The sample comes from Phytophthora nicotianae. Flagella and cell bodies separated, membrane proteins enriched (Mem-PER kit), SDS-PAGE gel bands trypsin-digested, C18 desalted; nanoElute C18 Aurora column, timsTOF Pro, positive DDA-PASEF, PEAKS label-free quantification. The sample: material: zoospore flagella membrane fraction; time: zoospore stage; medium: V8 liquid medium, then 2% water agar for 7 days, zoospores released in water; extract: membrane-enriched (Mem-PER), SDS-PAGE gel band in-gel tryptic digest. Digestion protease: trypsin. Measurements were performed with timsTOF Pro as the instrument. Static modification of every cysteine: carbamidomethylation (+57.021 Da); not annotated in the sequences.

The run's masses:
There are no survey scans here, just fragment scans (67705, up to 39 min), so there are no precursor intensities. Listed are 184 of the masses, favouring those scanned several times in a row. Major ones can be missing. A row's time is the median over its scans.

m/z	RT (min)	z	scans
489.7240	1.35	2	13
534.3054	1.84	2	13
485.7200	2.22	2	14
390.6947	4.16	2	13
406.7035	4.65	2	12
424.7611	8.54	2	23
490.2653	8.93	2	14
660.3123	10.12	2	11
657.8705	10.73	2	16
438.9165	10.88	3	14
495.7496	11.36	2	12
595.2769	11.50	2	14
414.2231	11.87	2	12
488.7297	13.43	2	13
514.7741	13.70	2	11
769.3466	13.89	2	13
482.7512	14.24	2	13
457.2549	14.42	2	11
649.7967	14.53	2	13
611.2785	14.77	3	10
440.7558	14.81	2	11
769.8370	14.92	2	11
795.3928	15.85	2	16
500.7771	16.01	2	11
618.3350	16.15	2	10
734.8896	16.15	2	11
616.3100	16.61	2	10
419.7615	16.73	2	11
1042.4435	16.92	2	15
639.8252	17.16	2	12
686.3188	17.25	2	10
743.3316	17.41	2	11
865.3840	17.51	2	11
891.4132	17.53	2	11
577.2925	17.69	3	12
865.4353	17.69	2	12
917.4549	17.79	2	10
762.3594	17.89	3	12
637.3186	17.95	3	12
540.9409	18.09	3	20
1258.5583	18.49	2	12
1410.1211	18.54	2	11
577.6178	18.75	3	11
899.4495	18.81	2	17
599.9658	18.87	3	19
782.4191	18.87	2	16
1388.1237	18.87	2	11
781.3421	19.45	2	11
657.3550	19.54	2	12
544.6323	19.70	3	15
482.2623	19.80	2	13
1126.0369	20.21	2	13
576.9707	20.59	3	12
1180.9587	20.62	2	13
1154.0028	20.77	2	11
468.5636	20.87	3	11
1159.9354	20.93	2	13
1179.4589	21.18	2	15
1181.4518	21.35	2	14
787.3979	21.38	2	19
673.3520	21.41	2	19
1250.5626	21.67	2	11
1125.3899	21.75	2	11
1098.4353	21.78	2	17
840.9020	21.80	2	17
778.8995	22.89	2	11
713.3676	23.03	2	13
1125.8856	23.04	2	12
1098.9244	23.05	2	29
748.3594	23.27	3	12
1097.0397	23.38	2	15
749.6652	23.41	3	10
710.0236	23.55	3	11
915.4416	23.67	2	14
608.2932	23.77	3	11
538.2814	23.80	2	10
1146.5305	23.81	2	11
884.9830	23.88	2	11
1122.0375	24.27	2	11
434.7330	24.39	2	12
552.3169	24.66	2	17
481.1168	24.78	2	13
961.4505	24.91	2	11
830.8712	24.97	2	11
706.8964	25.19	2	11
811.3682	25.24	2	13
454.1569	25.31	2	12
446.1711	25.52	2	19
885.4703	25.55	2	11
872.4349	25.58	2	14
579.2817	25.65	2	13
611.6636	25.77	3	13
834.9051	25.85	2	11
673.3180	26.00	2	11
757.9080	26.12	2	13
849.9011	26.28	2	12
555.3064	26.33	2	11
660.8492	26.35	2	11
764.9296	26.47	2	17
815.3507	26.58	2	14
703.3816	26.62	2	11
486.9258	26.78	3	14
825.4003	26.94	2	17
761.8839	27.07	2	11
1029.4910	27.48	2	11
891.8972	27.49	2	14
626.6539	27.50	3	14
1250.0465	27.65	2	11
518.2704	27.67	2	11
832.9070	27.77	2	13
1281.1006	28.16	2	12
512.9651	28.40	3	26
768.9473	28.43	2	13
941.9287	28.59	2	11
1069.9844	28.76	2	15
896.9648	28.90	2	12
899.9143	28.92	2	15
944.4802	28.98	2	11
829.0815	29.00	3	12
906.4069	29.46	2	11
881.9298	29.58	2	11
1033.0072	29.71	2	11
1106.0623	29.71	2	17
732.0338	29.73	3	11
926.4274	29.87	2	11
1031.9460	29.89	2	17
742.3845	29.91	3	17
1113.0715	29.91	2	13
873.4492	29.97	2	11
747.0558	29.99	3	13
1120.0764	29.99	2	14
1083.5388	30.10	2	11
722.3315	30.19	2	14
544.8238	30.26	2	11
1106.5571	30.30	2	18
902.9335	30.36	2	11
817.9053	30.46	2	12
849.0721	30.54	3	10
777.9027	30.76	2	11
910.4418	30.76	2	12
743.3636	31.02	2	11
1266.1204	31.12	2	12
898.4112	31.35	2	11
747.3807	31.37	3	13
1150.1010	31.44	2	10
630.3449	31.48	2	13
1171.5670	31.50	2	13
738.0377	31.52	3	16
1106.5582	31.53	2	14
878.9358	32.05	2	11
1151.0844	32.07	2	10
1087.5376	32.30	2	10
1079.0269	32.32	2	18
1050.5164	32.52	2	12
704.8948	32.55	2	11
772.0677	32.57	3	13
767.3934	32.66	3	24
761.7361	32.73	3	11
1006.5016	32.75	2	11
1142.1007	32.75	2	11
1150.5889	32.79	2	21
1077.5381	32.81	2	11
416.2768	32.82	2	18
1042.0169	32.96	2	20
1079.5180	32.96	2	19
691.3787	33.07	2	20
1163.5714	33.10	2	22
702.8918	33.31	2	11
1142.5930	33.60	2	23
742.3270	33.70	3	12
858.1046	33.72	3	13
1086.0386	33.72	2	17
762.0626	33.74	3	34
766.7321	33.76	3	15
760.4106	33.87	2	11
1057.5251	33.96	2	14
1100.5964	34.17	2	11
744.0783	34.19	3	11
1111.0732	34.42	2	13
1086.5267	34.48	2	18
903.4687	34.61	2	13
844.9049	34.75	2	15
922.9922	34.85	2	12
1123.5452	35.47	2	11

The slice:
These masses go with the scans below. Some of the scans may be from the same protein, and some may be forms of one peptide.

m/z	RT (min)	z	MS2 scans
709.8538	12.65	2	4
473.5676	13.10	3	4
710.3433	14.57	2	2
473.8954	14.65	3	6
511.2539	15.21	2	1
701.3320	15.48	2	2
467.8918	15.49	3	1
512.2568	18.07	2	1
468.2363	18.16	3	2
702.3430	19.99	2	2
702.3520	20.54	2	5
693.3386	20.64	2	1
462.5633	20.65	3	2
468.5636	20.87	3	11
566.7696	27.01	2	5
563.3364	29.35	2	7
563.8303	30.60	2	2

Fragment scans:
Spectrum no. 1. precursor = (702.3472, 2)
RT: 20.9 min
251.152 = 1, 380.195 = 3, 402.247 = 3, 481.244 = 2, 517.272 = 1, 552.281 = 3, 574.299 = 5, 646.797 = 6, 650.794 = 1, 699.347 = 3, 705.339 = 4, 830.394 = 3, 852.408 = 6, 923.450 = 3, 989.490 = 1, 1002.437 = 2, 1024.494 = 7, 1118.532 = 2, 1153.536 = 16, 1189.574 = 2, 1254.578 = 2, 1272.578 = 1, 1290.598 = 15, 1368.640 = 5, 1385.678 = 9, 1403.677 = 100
Likeliest peptide: LHETAFMGN[+0.9840]GLGR (99%)
Ions assigned:
ion	m/z
b2	251.152
b3	380.195
y4	402.247
b4	481.244
y5	517.272
b5	552.281
y6	574.299
b6	699.347
y7	705.339
b7	830.394
y8	852.408
y9	923.450
b9	1002.437
y10	1024.494
y11	1153.536
y12-H2O	1272.578
y12	1290.598
p	1403.677

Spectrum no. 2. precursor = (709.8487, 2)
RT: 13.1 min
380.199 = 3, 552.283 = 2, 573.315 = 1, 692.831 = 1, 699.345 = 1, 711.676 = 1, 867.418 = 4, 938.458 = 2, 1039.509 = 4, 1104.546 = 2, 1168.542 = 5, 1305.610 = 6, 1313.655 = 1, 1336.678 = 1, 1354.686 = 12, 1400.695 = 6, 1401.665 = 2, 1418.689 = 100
Against scan 1, the neutral mass is about 15.00 Da heavier. The peaks in common include scan 1's b3, b5 and b6. Shifted by that mass: scan 1's y8 to 867.418, y9 to 938.458, y10 to 1039.509, y11 to 1168.542, y12 to 1305.610.
Likeliest peptide: LHETAFM[+15.9949]GNGLGR (99%)
Ions assigned:
ion	m/z
b3	380.199
b5	552.283
y6	573.315
b6	699.345
y8	867.418
y9	938.458
y10	1039.509
y11-CH4SO	1104.546
y11	1168.542
y12	1305.610
p	1418.689

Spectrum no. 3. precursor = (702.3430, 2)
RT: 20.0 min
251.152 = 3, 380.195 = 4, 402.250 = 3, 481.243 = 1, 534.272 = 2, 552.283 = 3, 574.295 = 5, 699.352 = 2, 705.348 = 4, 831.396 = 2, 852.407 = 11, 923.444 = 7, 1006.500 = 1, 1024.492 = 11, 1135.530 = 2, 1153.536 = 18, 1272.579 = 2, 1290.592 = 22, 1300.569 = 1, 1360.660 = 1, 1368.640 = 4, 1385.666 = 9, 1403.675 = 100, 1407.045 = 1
Same precursor as scan 1. Shared peaks include scan 1's b6, y4, y6, y8, y9, y10, y11 and y12.
Likeliest peptide: LHETAFMGN[+0.9840]GLGR (95%)
Ions assigned:
ion	m/z
b2	251.152
b3	380.195
y4	402.250
b4	481.243
b5-H2O	534.272
b5	552.283
y6	574.295
b6	699.352
y8	852.407
y9	923.444
y10	1024.492
y11-H2O	1135.530
y11	1153.536
y12-H2O	1272.579
y12	1290.592
p	1403.675

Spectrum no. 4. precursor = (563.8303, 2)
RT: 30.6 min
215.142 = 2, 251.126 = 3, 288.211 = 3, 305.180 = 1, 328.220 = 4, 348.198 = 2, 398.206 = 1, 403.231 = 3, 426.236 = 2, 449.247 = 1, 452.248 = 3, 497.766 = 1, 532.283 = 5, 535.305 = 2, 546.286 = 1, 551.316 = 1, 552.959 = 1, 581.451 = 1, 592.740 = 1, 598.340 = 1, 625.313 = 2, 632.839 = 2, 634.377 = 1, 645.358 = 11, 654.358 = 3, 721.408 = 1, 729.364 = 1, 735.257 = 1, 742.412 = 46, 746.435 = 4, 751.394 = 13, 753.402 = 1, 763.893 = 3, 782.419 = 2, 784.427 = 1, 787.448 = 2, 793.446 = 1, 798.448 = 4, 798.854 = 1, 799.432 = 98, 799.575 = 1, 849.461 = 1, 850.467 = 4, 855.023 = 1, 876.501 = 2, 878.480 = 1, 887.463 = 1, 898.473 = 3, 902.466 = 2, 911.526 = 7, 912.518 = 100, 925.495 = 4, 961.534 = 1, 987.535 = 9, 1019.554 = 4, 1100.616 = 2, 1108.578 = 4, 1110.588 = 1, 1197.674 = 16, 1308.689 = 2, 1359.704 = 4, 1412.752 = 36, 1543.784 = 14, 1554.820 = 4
Likeliest peptide: TILGPIEN[+0.9840]IR (95%)
Ions assigned:
ion	m/z
b2	215.142
b3	328.220
y3	403.231
y5	645.358
y6	742.412
y7	799.432
y8	912.518

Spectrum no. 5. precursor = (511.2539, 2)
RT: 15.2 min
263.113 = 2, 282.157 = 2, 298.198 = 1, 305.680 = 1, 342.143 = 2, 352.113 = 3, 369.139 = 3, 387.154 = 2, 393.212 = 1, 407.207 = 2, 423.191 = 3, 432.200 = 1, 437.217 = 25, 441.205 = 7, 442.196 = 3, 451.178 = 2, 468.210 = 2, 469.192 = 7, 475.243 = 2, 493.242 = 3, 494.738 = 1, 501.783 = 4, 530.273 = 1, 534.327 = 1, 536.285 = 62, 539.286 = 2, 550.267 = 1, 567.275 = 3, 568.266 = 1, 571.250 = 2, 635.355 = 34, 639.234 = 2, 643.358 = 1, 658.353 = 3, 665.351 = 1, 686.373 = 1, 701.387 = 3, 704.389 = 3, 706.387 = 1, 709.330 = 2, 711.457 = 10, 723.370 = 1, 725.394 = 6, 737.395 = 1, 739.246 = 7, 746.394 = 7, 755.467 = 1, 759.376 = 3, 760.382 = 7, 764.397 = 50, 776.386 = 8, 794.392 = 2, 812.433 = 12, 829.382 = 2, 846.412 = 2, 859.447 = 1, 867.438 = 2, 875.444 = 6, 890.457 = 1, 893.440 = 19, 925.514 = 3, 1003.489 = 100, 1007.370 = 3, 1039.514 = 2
Likeliest peptide: QEEVVFDR (99%)
Ions assigned:
ion	m/z
b3-H2O	369.139
b3	387.154
y3	437.217
b4-H2O	468.210
b4-NH3	469.192
y4	536.285
b5-H2O	567.275
b5-NH3	568.266
y5	635.355
y6-H2O	746.394
y6	764.397
b7-H2O	829.382
y7	893.440

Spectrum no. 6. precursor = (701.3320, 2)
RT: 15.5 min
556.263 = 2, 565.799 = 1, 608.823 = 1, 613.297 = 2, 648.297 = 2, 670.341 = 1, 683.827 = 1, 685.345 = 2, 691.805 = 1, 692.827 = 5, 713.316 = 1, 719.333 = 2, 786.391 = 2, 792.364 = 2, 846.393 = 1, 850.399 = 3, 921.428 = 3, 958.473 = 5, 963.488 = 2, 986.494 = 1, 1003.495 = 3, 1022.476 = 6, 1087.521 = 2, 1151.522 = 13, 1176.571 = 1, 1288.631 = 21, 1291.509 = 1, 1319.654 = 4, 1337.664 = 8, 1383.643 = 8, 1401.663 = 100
Likeliest peptide: LHETAFM[+15.9949]GN[-17.0265]GLGR (35%)
Ions assigned:
ion	m/z
p-NH3^2+	692.827
y8-CH4SO	786.391
b7	846.393
y8	850.399
y9	921.428
y10	1022.476
y11-CH4SO	1087.521
y11	1151.522
p	1401.663

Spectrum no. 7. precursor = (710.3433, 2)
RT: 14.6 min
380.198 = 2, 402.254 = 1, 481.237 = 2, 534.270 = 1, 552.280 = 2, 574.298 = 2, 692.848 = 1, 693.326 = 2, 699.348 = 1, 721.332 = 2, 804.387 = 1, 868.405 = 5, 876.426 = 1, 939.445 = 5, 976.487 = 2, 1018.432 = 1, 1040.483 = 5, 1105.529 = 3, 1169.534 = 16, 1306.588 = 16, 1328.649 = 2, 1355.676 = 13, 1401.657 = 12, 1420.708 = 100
Compared with scan 2, this peptide measures about 0.99 Da heavier. Recurring here: that scan's b3, b5 and b6. Moved by the same mass: that scan's y6 to 574.298, y8 to 868.405, y9 to 939.445, y10 to 1040.483, y11 to 1169.534.
Likeliest peptide: LHETAFM[+15.9949]GN[+0.9840]GLGR (98%)
Ions assigned:
ion	m/z
b3	380.198
b4	481.237
b5-H2O	534.270
b5	552.280
y6	574.298
b6	699.348
y7	721.332
y8	868.405
y9	939.445
y10-CH4SO	976.487
b9	1018.432
y10	1040.483
y11-CH4SO	1105.529
y11	1169.534
y12	1306.588

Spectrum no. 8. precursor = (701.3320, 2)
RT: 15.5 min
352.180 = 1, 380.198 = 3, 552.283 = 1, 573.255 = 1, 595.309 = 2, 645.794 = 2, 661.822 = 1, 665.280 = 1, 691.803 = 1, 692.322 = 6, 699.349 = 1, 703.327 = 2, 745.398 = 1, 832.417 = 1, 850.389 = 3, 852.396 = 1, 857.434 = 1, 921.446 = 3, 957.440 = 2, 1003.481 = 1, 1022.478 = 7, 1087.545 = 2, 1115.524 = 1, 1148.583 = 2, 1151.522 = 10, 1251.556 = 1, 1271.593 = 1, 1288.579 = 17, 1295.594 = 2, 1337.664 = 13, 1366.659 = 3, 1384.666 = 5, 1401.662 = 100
Likeliest peptide: LHETAFM[+15.9949]GN[-17.0265]GLGR (35%)
Ions assigned:
ion	m/z
b3	380.198
b5	552.283
p-H2O^2+	692.322
b6	699.349
y7	703.327
y8	850.389
y9-CH4SO	857.434
y9	921.446
y10	1022.478
y11	1151.522
y12	1288.579
p	1401.662

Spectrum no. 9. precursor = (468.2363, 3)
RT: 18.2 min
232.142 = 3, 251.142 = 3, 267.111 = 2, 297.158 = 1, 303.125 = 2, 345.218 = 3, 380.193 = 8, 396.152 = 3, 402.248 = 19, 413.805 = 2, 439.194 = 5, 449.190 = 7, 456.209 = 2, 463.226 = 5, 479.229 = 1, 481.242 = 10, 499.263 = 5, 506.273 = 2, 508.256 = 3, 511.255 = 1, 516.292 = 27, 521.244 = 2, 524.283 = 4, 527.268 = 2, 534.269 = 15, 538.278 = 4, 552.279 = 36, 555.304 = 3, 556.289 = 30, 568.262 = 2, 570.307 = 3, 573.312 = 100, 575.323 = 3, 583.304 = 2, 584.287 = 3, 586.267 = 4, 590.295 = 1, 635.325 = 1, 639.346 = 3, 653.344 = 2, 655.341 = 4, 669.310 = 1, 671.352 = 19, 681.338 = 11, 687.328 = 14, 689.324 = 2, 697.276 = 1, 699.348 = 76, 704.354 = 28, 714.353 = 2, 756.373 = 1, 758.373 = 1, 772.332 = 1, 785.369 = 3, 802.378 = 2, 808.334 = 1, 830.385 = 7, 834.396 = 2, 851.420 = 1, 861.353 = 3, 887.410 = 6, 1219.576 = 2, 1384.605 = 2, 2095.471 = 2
Compared with scan 3, the neutral mass is about 0.98 Da lighter. Recurring here: scan 3's b3, b4, b5, b6 and y4. Shifted by that mass: that scan's y6 to 573.312, y8 to 851.420.
Likeliest peptide: LHETAFMGNGLGR (98%)
Ions assigned:
ion	m/z
y2	232.142
internal HE	267.111
b3	380.193
y4	402.248
internal HETA	439.194
b4-H2O	463.226
b4	481.242
y5-NH3	499.263
y5	516.292
a5	524.283
b5-H2O	534.269
b5	552.279
y6-NH3	556.289
y11-NH3^2+	568.262
y6	573.312
a6	671.352
b6-H2O	681.338
y7-NH3	687.328
b6	699.348
y7	704.354
b7	830.385
y8-NH3	834.396
y8	851.420
b8	887.410

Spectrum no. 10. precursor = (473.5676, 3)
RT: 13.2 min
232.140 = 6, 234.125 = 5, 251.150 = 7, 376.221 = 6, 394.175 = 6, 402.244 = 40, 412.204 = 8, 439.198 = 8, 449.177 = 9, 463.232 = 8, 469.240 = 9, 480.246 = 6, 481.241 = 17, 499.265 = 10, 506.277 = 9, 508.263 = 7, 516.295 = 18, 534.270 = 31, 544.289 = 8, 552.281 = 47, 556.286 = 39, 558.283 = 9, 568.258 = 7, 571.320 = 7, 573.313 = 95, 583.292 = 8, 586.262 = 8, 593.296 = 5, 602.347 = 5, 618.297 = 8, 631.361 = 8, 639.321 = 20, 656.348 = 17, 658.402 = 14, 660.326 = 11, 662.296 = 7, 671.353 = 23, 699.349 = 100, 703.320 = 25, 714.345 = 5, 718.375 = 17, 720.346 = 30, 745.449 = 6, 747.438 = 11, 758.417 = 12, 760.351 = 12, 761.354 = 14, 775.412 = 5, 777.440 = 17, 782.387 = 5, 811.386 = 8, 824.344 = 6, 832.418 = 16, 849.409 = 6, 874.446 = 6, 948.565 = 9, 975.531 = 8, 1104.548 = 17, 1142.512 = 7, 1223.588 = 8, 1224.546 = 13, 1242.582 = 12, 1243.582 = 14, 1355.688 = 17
Same neutral mass as scan 2, in a different charge state and at about the same time. The peaks in common include scan 2's b5, b6 and y6.
Likeliest peptide: LHETAFM[+15.9949]GNGLGR (99%)
Ions assigned:
ion	m/z
y2	232.140
b2	251.150
y4	402.244
b4-H2O	463.232
b4	481.241
y5-NH3	499.265
y5	516.295
b5-H2O	534.270
b5	552.281
y6-NH3	556.286
y6	573.313
y7-CH4SO	656.348
a6	671.353
b6	699.349
y7-NH3	703.320
y7	720.346
b7-CH4SO	782.387
y11-CH4SO	1104.548

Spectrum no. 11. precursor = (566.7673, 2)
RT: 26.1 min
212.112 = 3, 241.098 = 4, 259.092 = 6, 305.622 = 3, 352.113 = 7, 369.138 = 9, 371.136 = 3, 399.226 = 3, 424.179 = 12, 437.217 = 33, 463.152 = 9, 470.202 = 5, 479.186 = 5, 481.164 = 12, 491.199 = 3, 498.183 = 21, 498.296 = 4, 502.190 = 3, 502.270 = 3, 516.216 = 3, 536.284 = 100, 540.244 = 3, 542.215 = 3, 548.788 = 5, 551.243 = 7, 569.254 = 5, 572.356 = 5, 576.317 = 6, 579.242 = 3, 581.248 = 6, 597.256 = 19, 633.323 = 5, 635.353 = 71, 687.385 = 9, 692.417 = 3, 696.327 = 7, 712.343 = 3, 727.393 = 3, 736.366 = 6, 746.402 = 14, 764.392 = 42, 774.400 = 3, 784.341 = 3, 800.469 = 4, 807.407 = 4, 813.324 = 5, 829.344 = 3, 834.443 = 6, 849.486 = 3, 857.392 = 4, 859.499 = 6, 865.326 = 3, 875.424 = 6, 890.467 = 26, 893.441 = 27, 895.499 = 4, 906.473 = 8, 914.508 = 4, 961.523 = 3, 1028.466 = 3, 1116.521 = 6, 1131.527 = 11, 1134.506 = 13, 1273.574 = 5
Compared with scan 5, the neutral mass is about 111.03 Da heavier. The peaks in common include scan 5's y3, y4, y5, y6 and y7. Moved by the same mass: scan 5's b3 to 498.183 (b4 here).
Likeliest peptide: [-17.0265]-QQEEVVFDR (99%)
Ions assigned:
ion	m/z
internal EE	259.092
b3-NH3	352.113
b3	369.138
y3	437.217
b4-NH3	481.164
b4	498.183
y4	536.284
a5	569.254
b5-H2O	579.242
b5	597.256
y5	635.353
b6	696.327
y6	764.392
y7-H2O	875.424
y7	893.441

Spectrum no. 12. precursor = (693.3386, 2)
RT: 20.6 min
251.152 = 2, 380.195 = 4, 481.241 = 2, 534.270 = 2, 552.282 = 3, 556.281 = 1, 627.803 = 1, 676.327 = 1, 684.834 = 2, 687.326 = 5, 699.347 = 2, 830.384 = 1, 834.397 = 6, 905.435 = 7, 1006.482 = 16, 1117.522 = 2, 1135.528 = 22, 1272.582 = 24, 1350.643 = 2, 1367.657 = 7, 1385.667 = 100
Relative to scan 9, the neutral mass is about 17.02 Da lighter. Recurring here: that scan's b3, b4, b5, b6 and b7. Shifted by that mass: that scan's y6 to 556.281, y7 to 687.326, y8 to 834.397.
Likeliest peptide: LHETAFMGN[-17.0265]GLGR (70%)
Ions assigned:
ion	m/z
b2	251.152
b3	380.195
b4	481.241
b5-H2O	534.270
b5	552.282
y6	556.281
p-NH3^2+	684.834
y7	687.326
b6	699.347
b7	830.384
y8	834.397
y9	905.435
y10	1006.482
y11-H2O	1117.522
y11	1135.528
y12	1272.582
p	1385.667

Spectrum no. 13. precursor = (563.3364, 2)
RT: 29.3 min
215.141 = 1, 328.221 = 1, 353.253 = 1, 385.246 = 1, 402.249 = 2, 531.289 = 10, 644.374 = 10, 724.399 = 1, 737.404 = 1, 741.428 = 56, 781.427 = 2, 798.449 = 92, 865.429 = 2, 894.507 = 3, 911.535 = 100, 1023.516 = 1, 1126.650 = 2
Compared with scan 4, the neutral mass is about 0.99 Da lighter. The peaks in common include that scan's b2 and b3. Moved by the same mass: scan 4's y3 to 402.249, y5 to 644.374, y6 to 741.428, y7 to 798.449, y8 to 911.535.
Likeliest peptide: TILGPIENIR (99%)
Ions assigned:
ion	m/z
b2	215.141
b3	328.221
b4	385.246
y3	402.249
y4	531.289
y5	644.374
y6-NH3	724.399
y6	741.428
y7-NH3	781.427
y7	798.449
y8-NH3	894.507
y8	911.535

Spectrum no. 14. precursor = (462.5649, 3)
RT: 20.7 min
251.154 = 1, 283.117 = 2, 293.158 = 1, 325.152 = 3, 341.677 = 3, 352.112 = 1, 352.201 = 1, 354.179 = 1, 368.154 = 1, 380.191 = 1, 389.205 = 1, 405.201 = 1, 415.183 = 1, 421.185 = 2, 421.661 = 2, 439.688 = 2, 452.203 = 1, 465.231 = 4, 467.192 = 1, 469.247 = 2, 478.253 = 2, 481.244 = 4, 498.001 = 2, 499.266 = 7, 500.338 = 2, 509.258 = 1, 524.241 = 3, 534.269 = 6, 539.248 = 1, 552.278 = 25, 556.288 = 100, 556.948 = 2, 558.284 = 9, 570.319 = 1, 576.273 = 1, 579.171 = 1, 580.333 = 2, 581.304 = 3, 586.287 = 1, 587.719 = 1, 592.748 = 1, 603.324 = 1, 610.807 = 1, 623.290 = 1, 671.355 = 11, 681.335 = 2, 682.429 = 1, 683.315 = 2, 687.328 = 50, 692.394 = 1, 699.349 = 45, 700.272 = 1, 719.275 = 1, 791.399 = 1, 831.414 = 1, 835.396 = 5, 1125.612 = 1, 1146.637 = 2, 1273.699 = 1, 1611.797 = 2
Relative to scan 9, this peptide measures about 17.01 Da lighter. The peaks in common include scan 9's b3, b4, b5 and b6. Moved by the same mass: that scan's y5 to 499.266, y6 to 556.288, y7 to 687.328.
Likeliest peptide: LHETAFMGN[-17.0265]GLGR (65%)
Ions assigned:
ion	m/z
b2	251.154
internal GN[-17.0265]GL	325.152
a3	352.201
b3	380.191
b4	481.244
y5	499.266
b5-H2O	534.269
b5	552.278
y6	556.288
a6	671.355
b6-H2O	681.335
y7	687.328
b6	699.349

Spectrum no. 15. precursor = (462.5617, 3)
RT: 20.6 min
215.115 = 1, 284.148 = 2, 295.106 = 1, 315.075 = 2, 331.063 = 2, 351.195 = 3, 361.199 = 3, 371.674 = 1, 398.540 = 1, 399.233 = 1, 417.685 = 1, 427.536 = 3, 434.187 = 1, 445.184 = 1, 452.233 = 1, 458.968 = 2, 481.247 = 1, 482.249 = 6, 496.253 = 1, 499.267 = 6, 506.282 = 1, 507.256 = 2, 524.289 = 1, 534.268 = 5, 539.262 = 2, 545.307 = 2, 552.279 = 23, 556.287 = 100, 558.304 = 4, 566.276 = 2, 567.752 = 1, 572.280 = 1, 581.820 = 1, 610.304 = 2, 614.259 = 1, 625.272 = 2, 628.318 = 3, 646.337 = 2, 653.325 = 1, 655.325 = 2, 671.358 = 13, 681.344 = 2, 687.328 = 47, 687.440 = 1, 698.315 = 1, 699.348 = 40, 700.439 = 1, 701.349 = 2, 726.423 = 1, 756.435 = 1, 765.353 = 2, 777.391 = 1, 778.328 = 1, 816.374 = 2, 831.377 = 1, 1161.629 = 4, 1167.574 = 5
Likeliest peptide: LHETAFMGN[-17.0265]GLGR (35%)
Ions assigned:
ion	m/z
y2-NH3	215.115
b4	481.247
y5	499.267
a5	524.289
b5-H2O	534.268
y6-NH3	539.262
b5	552.279
y6	556.287
a6	671.358
b6-H2O	681.344
y7	687.328
b6	699.348

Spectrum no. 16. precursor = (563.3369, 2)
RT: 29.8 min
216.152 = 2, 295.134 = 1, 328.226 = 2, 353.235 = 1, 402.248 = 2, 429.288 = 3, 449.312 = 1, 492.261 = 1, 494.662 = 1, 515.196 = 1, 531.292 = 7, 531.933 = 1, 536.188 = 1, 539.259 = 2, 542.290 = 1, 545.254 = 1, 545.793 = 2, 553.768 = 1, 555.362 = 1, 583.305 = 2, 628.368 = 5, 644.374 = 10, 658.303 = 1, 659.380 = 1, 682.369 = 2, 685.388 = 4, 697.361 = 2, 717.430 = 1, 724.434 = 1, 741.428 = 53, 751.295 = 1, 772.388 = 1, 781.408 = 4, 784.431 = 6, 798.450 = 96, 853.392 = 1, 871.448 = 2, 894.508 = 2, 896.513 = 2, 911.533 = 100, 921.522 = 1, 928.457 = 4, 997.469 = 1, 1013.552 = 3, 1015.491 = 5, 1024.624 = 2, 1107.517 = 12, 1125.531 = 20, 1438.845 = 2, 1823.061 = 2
Same precursor as scan 13. Shared peaks include that scan's b3, y3, y4, y5, y6, y7 and y8.
Likeliest peptide: TILGPIENIR (99%)
Ions assigned:
ion	m/z
b3	328.226
y3	402.248
y4	531.292
y5	644.374
b7	724.434
y6	741.428
y7	798.450
y8-NH3	894.508
y8	911.533
y9	1024.624

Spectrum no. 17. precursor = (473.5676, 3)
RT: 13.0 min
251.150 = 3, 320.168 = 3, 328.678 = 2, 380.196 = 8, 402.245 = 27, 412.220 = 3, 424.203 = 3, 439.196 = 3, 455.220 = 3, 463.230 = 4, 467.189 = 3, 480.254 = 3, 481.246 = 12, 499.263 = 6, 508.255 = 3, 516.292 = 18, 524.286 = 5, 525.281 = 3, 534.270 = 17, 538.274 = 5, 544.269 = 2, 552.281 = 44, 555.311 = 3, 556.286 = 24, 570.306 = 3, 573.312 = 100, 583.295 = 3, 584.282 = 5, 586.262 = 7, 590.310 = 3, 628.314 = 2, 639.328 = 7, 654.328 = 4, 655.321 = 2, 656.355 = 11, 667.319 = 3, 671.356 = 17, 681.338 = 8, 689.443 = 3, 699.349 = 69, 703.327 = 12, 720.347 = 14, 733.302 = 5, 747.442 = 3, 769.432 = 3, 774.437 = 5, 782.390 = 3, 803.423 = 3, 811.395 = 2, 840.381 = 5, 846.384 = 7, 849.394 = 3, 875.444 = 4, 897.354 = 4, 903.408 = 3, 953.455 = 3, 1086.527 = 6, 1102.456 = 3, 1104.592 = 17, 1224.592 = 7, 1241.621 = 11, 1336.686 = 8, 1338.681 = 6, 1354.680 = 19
The same precursor as scan 10 and at about the same time. The peaks in common include scan 10's b2, b4, b5, b6, y4, y5, y6 and y7.
Likeliest peptide: LHETAFM[+15.9949]GNGLGR (99%)
Ions assigned:
ion	m/z
b2	251.150
b3	380.196
y4	402.245
internal HETA	439.196
b4-H2O	463.230
b4	481.246
y5-NH3	499.263
y5	516.292
a5	524.286
b5-H2O	534.270
b5	552.281
y6-NH3	556.286
y6	573.312
y7-CH4SO	656.355
a6	671.356
b6-H2O	681.338
b6	699.349
y7-NH3	703.327
y7	720.347
b7-CH4SO	782.390
y8-CH4SO	803.423
b7	846.384
b8	903.408
b9-CH4SO	953.455

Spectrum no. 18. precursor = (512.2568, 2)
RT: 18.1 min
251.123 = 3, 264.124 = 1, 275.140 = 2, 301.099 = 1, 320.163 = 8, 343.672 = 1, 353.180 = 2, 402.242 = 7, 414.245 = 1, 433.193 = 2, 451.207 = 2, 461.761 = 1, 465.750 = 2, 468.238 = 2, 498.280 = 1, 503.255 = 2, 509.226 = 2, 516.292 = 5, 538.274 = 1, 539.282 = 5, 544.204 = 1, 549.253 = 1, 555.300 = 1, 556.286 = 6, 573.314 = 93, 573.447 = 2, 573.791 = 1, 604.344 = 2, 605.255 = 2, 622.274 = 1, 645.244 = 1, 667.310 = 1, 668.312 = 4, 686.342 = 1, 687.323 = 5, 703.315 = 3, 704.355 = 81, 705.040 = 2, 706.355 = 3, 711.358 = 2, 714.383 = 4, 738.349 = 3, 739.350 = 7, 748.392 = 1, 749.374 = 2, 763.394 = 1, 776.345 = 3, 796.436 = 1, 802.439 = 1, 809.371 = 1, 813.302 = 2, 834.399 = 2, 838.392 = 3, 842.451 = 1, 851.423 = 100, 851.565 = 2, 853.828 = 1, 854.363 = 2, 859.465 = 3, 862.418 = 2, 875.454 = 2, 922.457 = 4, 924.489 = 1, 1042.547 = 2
Compared with scan 9, the neutral mass is about 379.19 Da lighter. Recurring here: that scan's y5, y6, y7 and y8. Moved by the same mass: scan 9's b6 to 320.163 (b3 here), b7 to 451.207 (b4 here).
Likeliest peptide: TAFMGNGLGR (99%)
Ions assigned:
ion	m/z
b3	320.163
b4-H2O	433.193
b4	451.207
p-H2O^2+	503.255
y5	516.292
y6-NH3	556.286
y6	573.314
b6	622.274
y7-NH3	687.323
y7	704.355
y8-NH3	834.399
y8	851.423
y9	922.457

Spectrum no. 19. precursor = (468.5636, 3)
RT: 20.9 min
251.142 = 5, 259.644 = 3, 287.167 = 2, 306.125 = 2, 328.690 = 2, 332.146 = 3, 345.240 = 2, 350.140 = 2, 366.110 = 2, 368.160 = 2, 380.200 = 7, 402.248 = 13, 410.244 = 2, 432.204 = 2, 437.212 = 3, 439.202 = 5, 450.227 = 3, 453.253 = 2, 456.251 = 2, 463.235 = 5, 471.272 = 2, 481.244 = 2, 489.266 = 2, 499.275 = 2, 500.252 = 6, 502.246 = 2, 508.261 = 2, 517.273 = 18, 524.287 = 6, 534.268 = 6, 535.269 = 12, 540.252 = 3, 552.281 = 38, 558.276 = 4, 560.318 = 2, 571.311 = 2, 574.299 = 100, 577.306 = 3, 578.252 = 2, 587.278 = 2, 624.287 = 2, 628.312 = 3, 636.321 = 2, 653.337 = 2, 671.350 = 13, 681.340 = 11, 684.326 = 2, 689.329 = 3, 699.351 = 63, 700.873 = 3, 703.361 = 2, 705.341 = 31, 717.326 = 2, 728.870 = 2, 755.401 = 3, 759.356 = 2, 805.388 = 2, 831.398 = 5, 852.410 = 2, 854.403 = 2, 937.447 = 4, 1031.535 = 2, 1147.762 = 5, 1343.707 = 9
Same neutral mass as scan 3, in a different charge state. Shared peaks include scan 3's b3, b4, b5, b6, y4, y6 and y8.
Likeliest peptide: LHETAFMGN[+0.9840]GLGR (99%)
Ions assigned:
ion	m/z
internal HET	368.160
b3	380.200
y4	402.248
b4-H2O	463.235
b4	481.244
y5-NH3	500.252
y5	517.273
a5	524.287
b5-H2O	534.268
b5	552.281
y6	574.299
b6-H2O	681.340
b6	699.351
y7	705.341
y8	852.410

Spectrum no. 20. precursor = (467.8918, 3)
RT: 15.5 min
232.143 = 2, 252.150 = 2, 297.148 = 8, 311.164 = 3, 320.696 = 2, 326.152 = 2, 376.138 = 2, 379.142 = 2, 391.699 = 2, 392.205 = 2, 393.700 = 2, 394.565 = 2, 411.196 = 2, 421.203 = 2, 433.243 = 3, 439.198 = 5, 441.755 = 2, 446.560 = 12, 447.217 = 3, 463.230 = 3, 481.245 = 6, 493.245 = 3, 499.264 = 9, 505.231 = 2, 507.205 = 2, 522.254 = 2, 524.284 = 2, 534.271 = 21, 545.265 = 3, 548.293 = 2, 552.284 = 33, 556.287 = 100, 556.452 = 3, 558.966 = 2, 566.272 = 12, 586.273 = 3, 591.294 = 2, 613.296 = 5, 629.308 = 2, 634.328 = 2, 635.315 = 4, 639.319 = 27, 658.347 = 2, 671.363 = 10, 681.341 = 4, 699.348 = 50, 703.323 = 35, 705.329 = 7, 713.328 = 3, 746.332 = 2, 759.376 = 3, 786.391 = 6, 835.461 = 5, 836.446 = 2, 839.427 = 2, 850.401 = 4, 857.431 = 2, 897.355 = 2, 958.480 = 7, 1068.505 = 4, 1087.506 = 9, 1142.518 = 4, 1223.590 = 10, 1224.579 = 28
Against scan 10, this peptide measures about 17.03 Da lighter. Recurring here: that scan's b4, b5, b6 and y2. Shifted by that mass: that scan's y5 to 499.264, y6 to 556.287, y7 to 703.323.
Likeliest peptide: LHETAFM[+15.9949]GN[-17.0265]GLGR (70%)
Ions assigned:
ion	m/z
y2	232.143
internal HETA	439.198
p-CH4SO^3+	446.560
b4-H2O	463.230
b4	481.245
y5	499.264
a5	524.284
b5-H2O	534.271
b5	552.284
y6	556.287
b6-H2O	681.341
b6	699.348
y7	703.323
y8-CH4SO	786.391
y8	850.401
y9-CH4SO	857.431
y10-CH4SO	958.480
y12-CH4SO	1224.579

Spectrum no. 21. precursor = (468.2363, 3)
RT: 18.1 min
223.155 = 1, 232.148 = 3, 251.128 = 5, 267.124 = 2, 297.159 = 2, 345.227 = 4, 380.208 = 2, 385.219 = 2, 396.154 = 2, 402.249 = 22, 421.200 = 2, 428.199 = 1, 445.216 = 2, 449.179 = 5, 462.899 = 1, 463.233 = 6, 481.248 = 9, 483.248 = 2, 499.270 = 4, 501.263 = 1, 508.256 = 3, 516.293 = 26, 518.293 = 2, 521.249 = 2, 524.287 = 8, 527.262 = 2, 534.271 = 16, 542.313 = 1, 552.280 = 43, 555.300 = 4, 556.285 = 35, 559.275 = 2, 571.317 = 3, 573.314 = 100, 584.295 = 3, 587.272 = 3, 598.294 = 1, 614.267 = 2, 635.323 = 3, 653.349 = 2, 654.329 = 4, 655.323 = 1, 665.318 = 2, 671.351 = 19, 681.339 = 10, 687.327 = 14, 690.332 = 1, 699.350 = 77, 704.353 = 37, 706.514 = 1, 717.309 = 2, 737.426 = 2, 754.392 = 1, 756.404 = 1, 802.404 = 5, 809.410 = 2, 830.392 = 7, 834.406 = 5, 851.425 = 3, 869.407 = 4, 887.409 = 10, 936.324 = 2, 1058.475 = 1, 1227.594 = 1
The same precursor as scan 9 and at about the same time. The peaks in common include that scan's b6, b7, b8, y4, y5, y6, y7 and y8.
Likeliest peptide: LHETAFMGNGLGR (98%)
Ions assigned:
ion	m/z
a2	223.155
y3	345.227
y4-NH3	385.219
y4	402.249
b4-H2O	463.233
b4	481.248
y5-NH3	499.270
y5	516.293
a5	524.287
b5-H2O	534.271
b5	552.280
y6-NH3	556.285
y6	573.314
a6	671.351
b6-H2O	681.339
y7-NH3	687.327
b6	699.350
y7	704.353
b7	830.392
y8-NH3	834.406
y8	851.425
b8-H2O	869.407
b8	887.409
b10	1058.475

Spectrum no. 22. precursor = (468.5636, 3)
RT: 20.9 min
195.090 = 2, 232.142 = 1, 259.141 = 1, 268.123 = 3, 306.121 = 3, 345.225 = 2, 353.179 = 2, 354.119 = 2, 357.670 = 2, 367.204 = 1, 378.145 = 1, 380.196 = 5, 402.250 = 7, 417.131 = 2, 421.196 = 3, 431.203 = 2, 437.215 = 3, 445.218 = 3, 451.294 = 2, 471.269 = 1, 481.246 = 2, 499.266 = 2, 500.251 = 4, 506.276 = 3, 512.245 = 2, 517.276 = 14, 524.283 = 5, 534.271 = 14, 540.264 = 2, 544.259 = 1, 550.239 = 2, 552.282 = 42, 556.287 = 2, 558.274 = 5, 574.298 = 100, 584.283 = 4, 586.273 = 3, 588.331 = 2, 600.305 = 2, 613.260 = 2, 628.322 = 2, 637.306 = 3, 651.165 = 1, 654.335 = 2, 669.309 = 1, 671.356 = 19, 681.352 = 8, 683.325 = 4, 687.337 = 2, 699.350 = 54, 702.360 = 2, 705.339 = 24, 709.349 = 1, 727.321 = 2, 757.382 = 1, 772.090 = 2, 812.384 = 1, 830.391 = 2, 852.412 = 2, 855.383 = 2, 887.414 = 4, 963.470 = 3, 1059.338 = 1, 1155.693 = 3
Same precursor as scan 19 and at about the same time. The peaks in common include scan 19's b4, b5, b6, y4, y5, y6, y7 and y8.
Likeliest peptide: LHETAFMGN[+0.9840]GLGR (98%)
Ions assigned:
ion	m/z
y2	232.142
y5^2+	259.141
y3	345.225
b3	380.196
y4	402.250
b4	481.246
y5-NH3	500.251
y5	517.276
a5	524.283
b5-H2O	534.271
b5	552.282
y6	574.298
a6	671.356
b6	699.350
y7	705.339
b7-H2O	812.384
b7	830.391
y8	852.412
b8	887.414

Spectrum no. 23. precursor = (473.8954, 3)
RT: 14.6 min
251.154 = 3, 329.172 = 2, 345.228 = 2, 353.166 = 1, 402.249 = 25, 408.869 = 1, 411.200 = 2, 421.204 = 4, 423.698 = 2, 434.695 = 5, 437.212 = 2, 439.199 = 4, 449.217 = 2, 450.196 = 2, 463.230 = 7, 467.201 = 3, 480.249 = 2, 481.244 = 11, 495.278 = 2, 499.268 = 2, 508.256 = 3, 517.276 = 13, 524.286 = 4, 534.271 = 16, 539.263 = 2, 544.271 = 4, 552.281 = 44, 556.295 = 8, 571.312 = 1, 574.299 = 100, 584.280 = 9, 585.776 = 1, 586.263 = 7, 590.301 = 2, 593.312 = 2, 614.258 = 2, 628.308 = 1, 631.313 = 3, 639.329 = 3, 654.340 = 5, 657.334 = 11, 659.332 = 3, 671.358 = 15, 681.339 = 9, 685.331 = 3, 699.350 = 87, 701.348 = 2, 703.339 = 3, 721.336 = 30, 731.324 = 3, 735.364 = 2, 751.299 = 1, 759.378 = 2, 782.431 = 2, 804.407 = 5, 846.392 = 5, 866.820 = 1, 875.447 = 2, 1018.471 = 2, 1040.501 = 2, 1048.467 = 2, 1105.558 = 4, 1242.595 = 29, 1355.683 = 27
Same neutral mass as scan 7, at another charge and at about the same time. Recurring here: that scan's b4, b5, b6, y6, y7 and y10.
Likeliest peptide: LHETAFM[+15.9949]GN[+0.9840]GLGR (98%)
Ions assigned:
ion	m/z
b2	251.154
y3	345.228
y4	402.249
b7^2+	423.698
internal HETA	439.199
b4-H2O	463.230
internal TAFM[+15.9949]	467.201
b4	481.244
y5	517.276
a5	524.286
b5-H2O	534.271
b5	552.281
y6	574.299
b11-H2O^2+	585.776
b11-NH3^2+	586.263
y7-CH4SO	657.334
a6	671.358
b6-H2O	681.339
b6	699.350
y7	721.336
y8-CH4SO	804.407
b7	846.392
y9-CH4SO	875.447
y10	1040.501
y12-CH4SO	1242.595

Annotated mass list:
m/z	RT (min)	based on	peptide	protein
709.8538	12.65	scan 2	LHETAFM[+15.9949]GNGLGR	mitochondrial processing peptidase (W2LCI8)
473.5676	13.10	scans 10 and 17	LHETAFM[+15.9949]GNGLGR	mitochondrial processing peptidase (W2LCI8)
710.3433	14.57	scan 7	LHETAFM[+15.9949]GN[+0.9840]GLGR	mitochondrial processing peptidase (W2LCI8)
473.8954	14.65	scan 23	LHETAFM[+15.9949]GN[+0.9840]GLGR	mitochondrial processing peptidase (W2LCI8)
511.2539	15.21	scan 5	QEEVVFDR	mitochondrial processing peptidase (W2LCI8)
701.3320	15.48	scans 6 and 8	LHETAFM[+15.9949]GN[-17.0265]GLGR (only a guess)	mitochondrial processing peptidase (W2LCI8), if the peptide is right
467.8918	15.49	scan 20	LHETAFM[+15.9949]GN[-17.0265]GLGR (uncertain)	mitochondrial processing peptidase (W2LCI8), if the peptide is right
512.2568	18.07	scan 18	TAFMGNGLGR	mitochondrial processing peptidase (W2LCI8)
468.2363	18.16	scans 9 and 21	LHETAFMGNGLGR	mitochondrial processing peptidase (W2LCI8)
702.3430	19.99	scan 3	LHETAFMGN[+0.9840]GLGR	mitochondrial processing peptidase (W2LCI8)
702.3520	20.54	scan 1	LHETAFMGN[+0.9840]GLGR	mitochondrial processing peptidase (W2LCI8)
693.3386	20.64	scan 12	LHETAFMGN[-17.0265]GLGR (uncertain)	mitochondrial processing peptidase (W2LCI8), if the peptide is right
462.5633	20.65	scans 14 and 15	LHETAFMGN[-17.0265]GLGR (uncertain)	mitochondrial processing peptidase (W2LCI8), if the peptide is right
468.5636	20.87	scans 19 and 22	LHETAFMGN[+0.9840]GLGR	mitochondrial processing peptidase (W2LCI8)
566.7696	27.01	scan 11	[-17.0265]-QQEEVVFDR	mitochondrial processing peptidase (W2LCI8)
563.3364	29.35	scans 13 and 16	TILGPIENIR	mitochondrial processing peptidase (W2LCI8)
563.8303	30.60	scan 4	TILGPIEN[+0.9840]IR	mitochondrial processing peptidase (W2LCI8)

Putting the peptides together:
- Scans 1, 2, 3, 4, 5, 7, 9, 10, 11, 13, 16, 17, 18, 19, 21, 22 and 23: 5 peptides of mitochondrial processing peptidase (AM587_10010230, W2LCI8). These scans cover residues 166-197 of its 466 residues. Scans 6, 8, 12, 14, 15 and 20 may belong here too.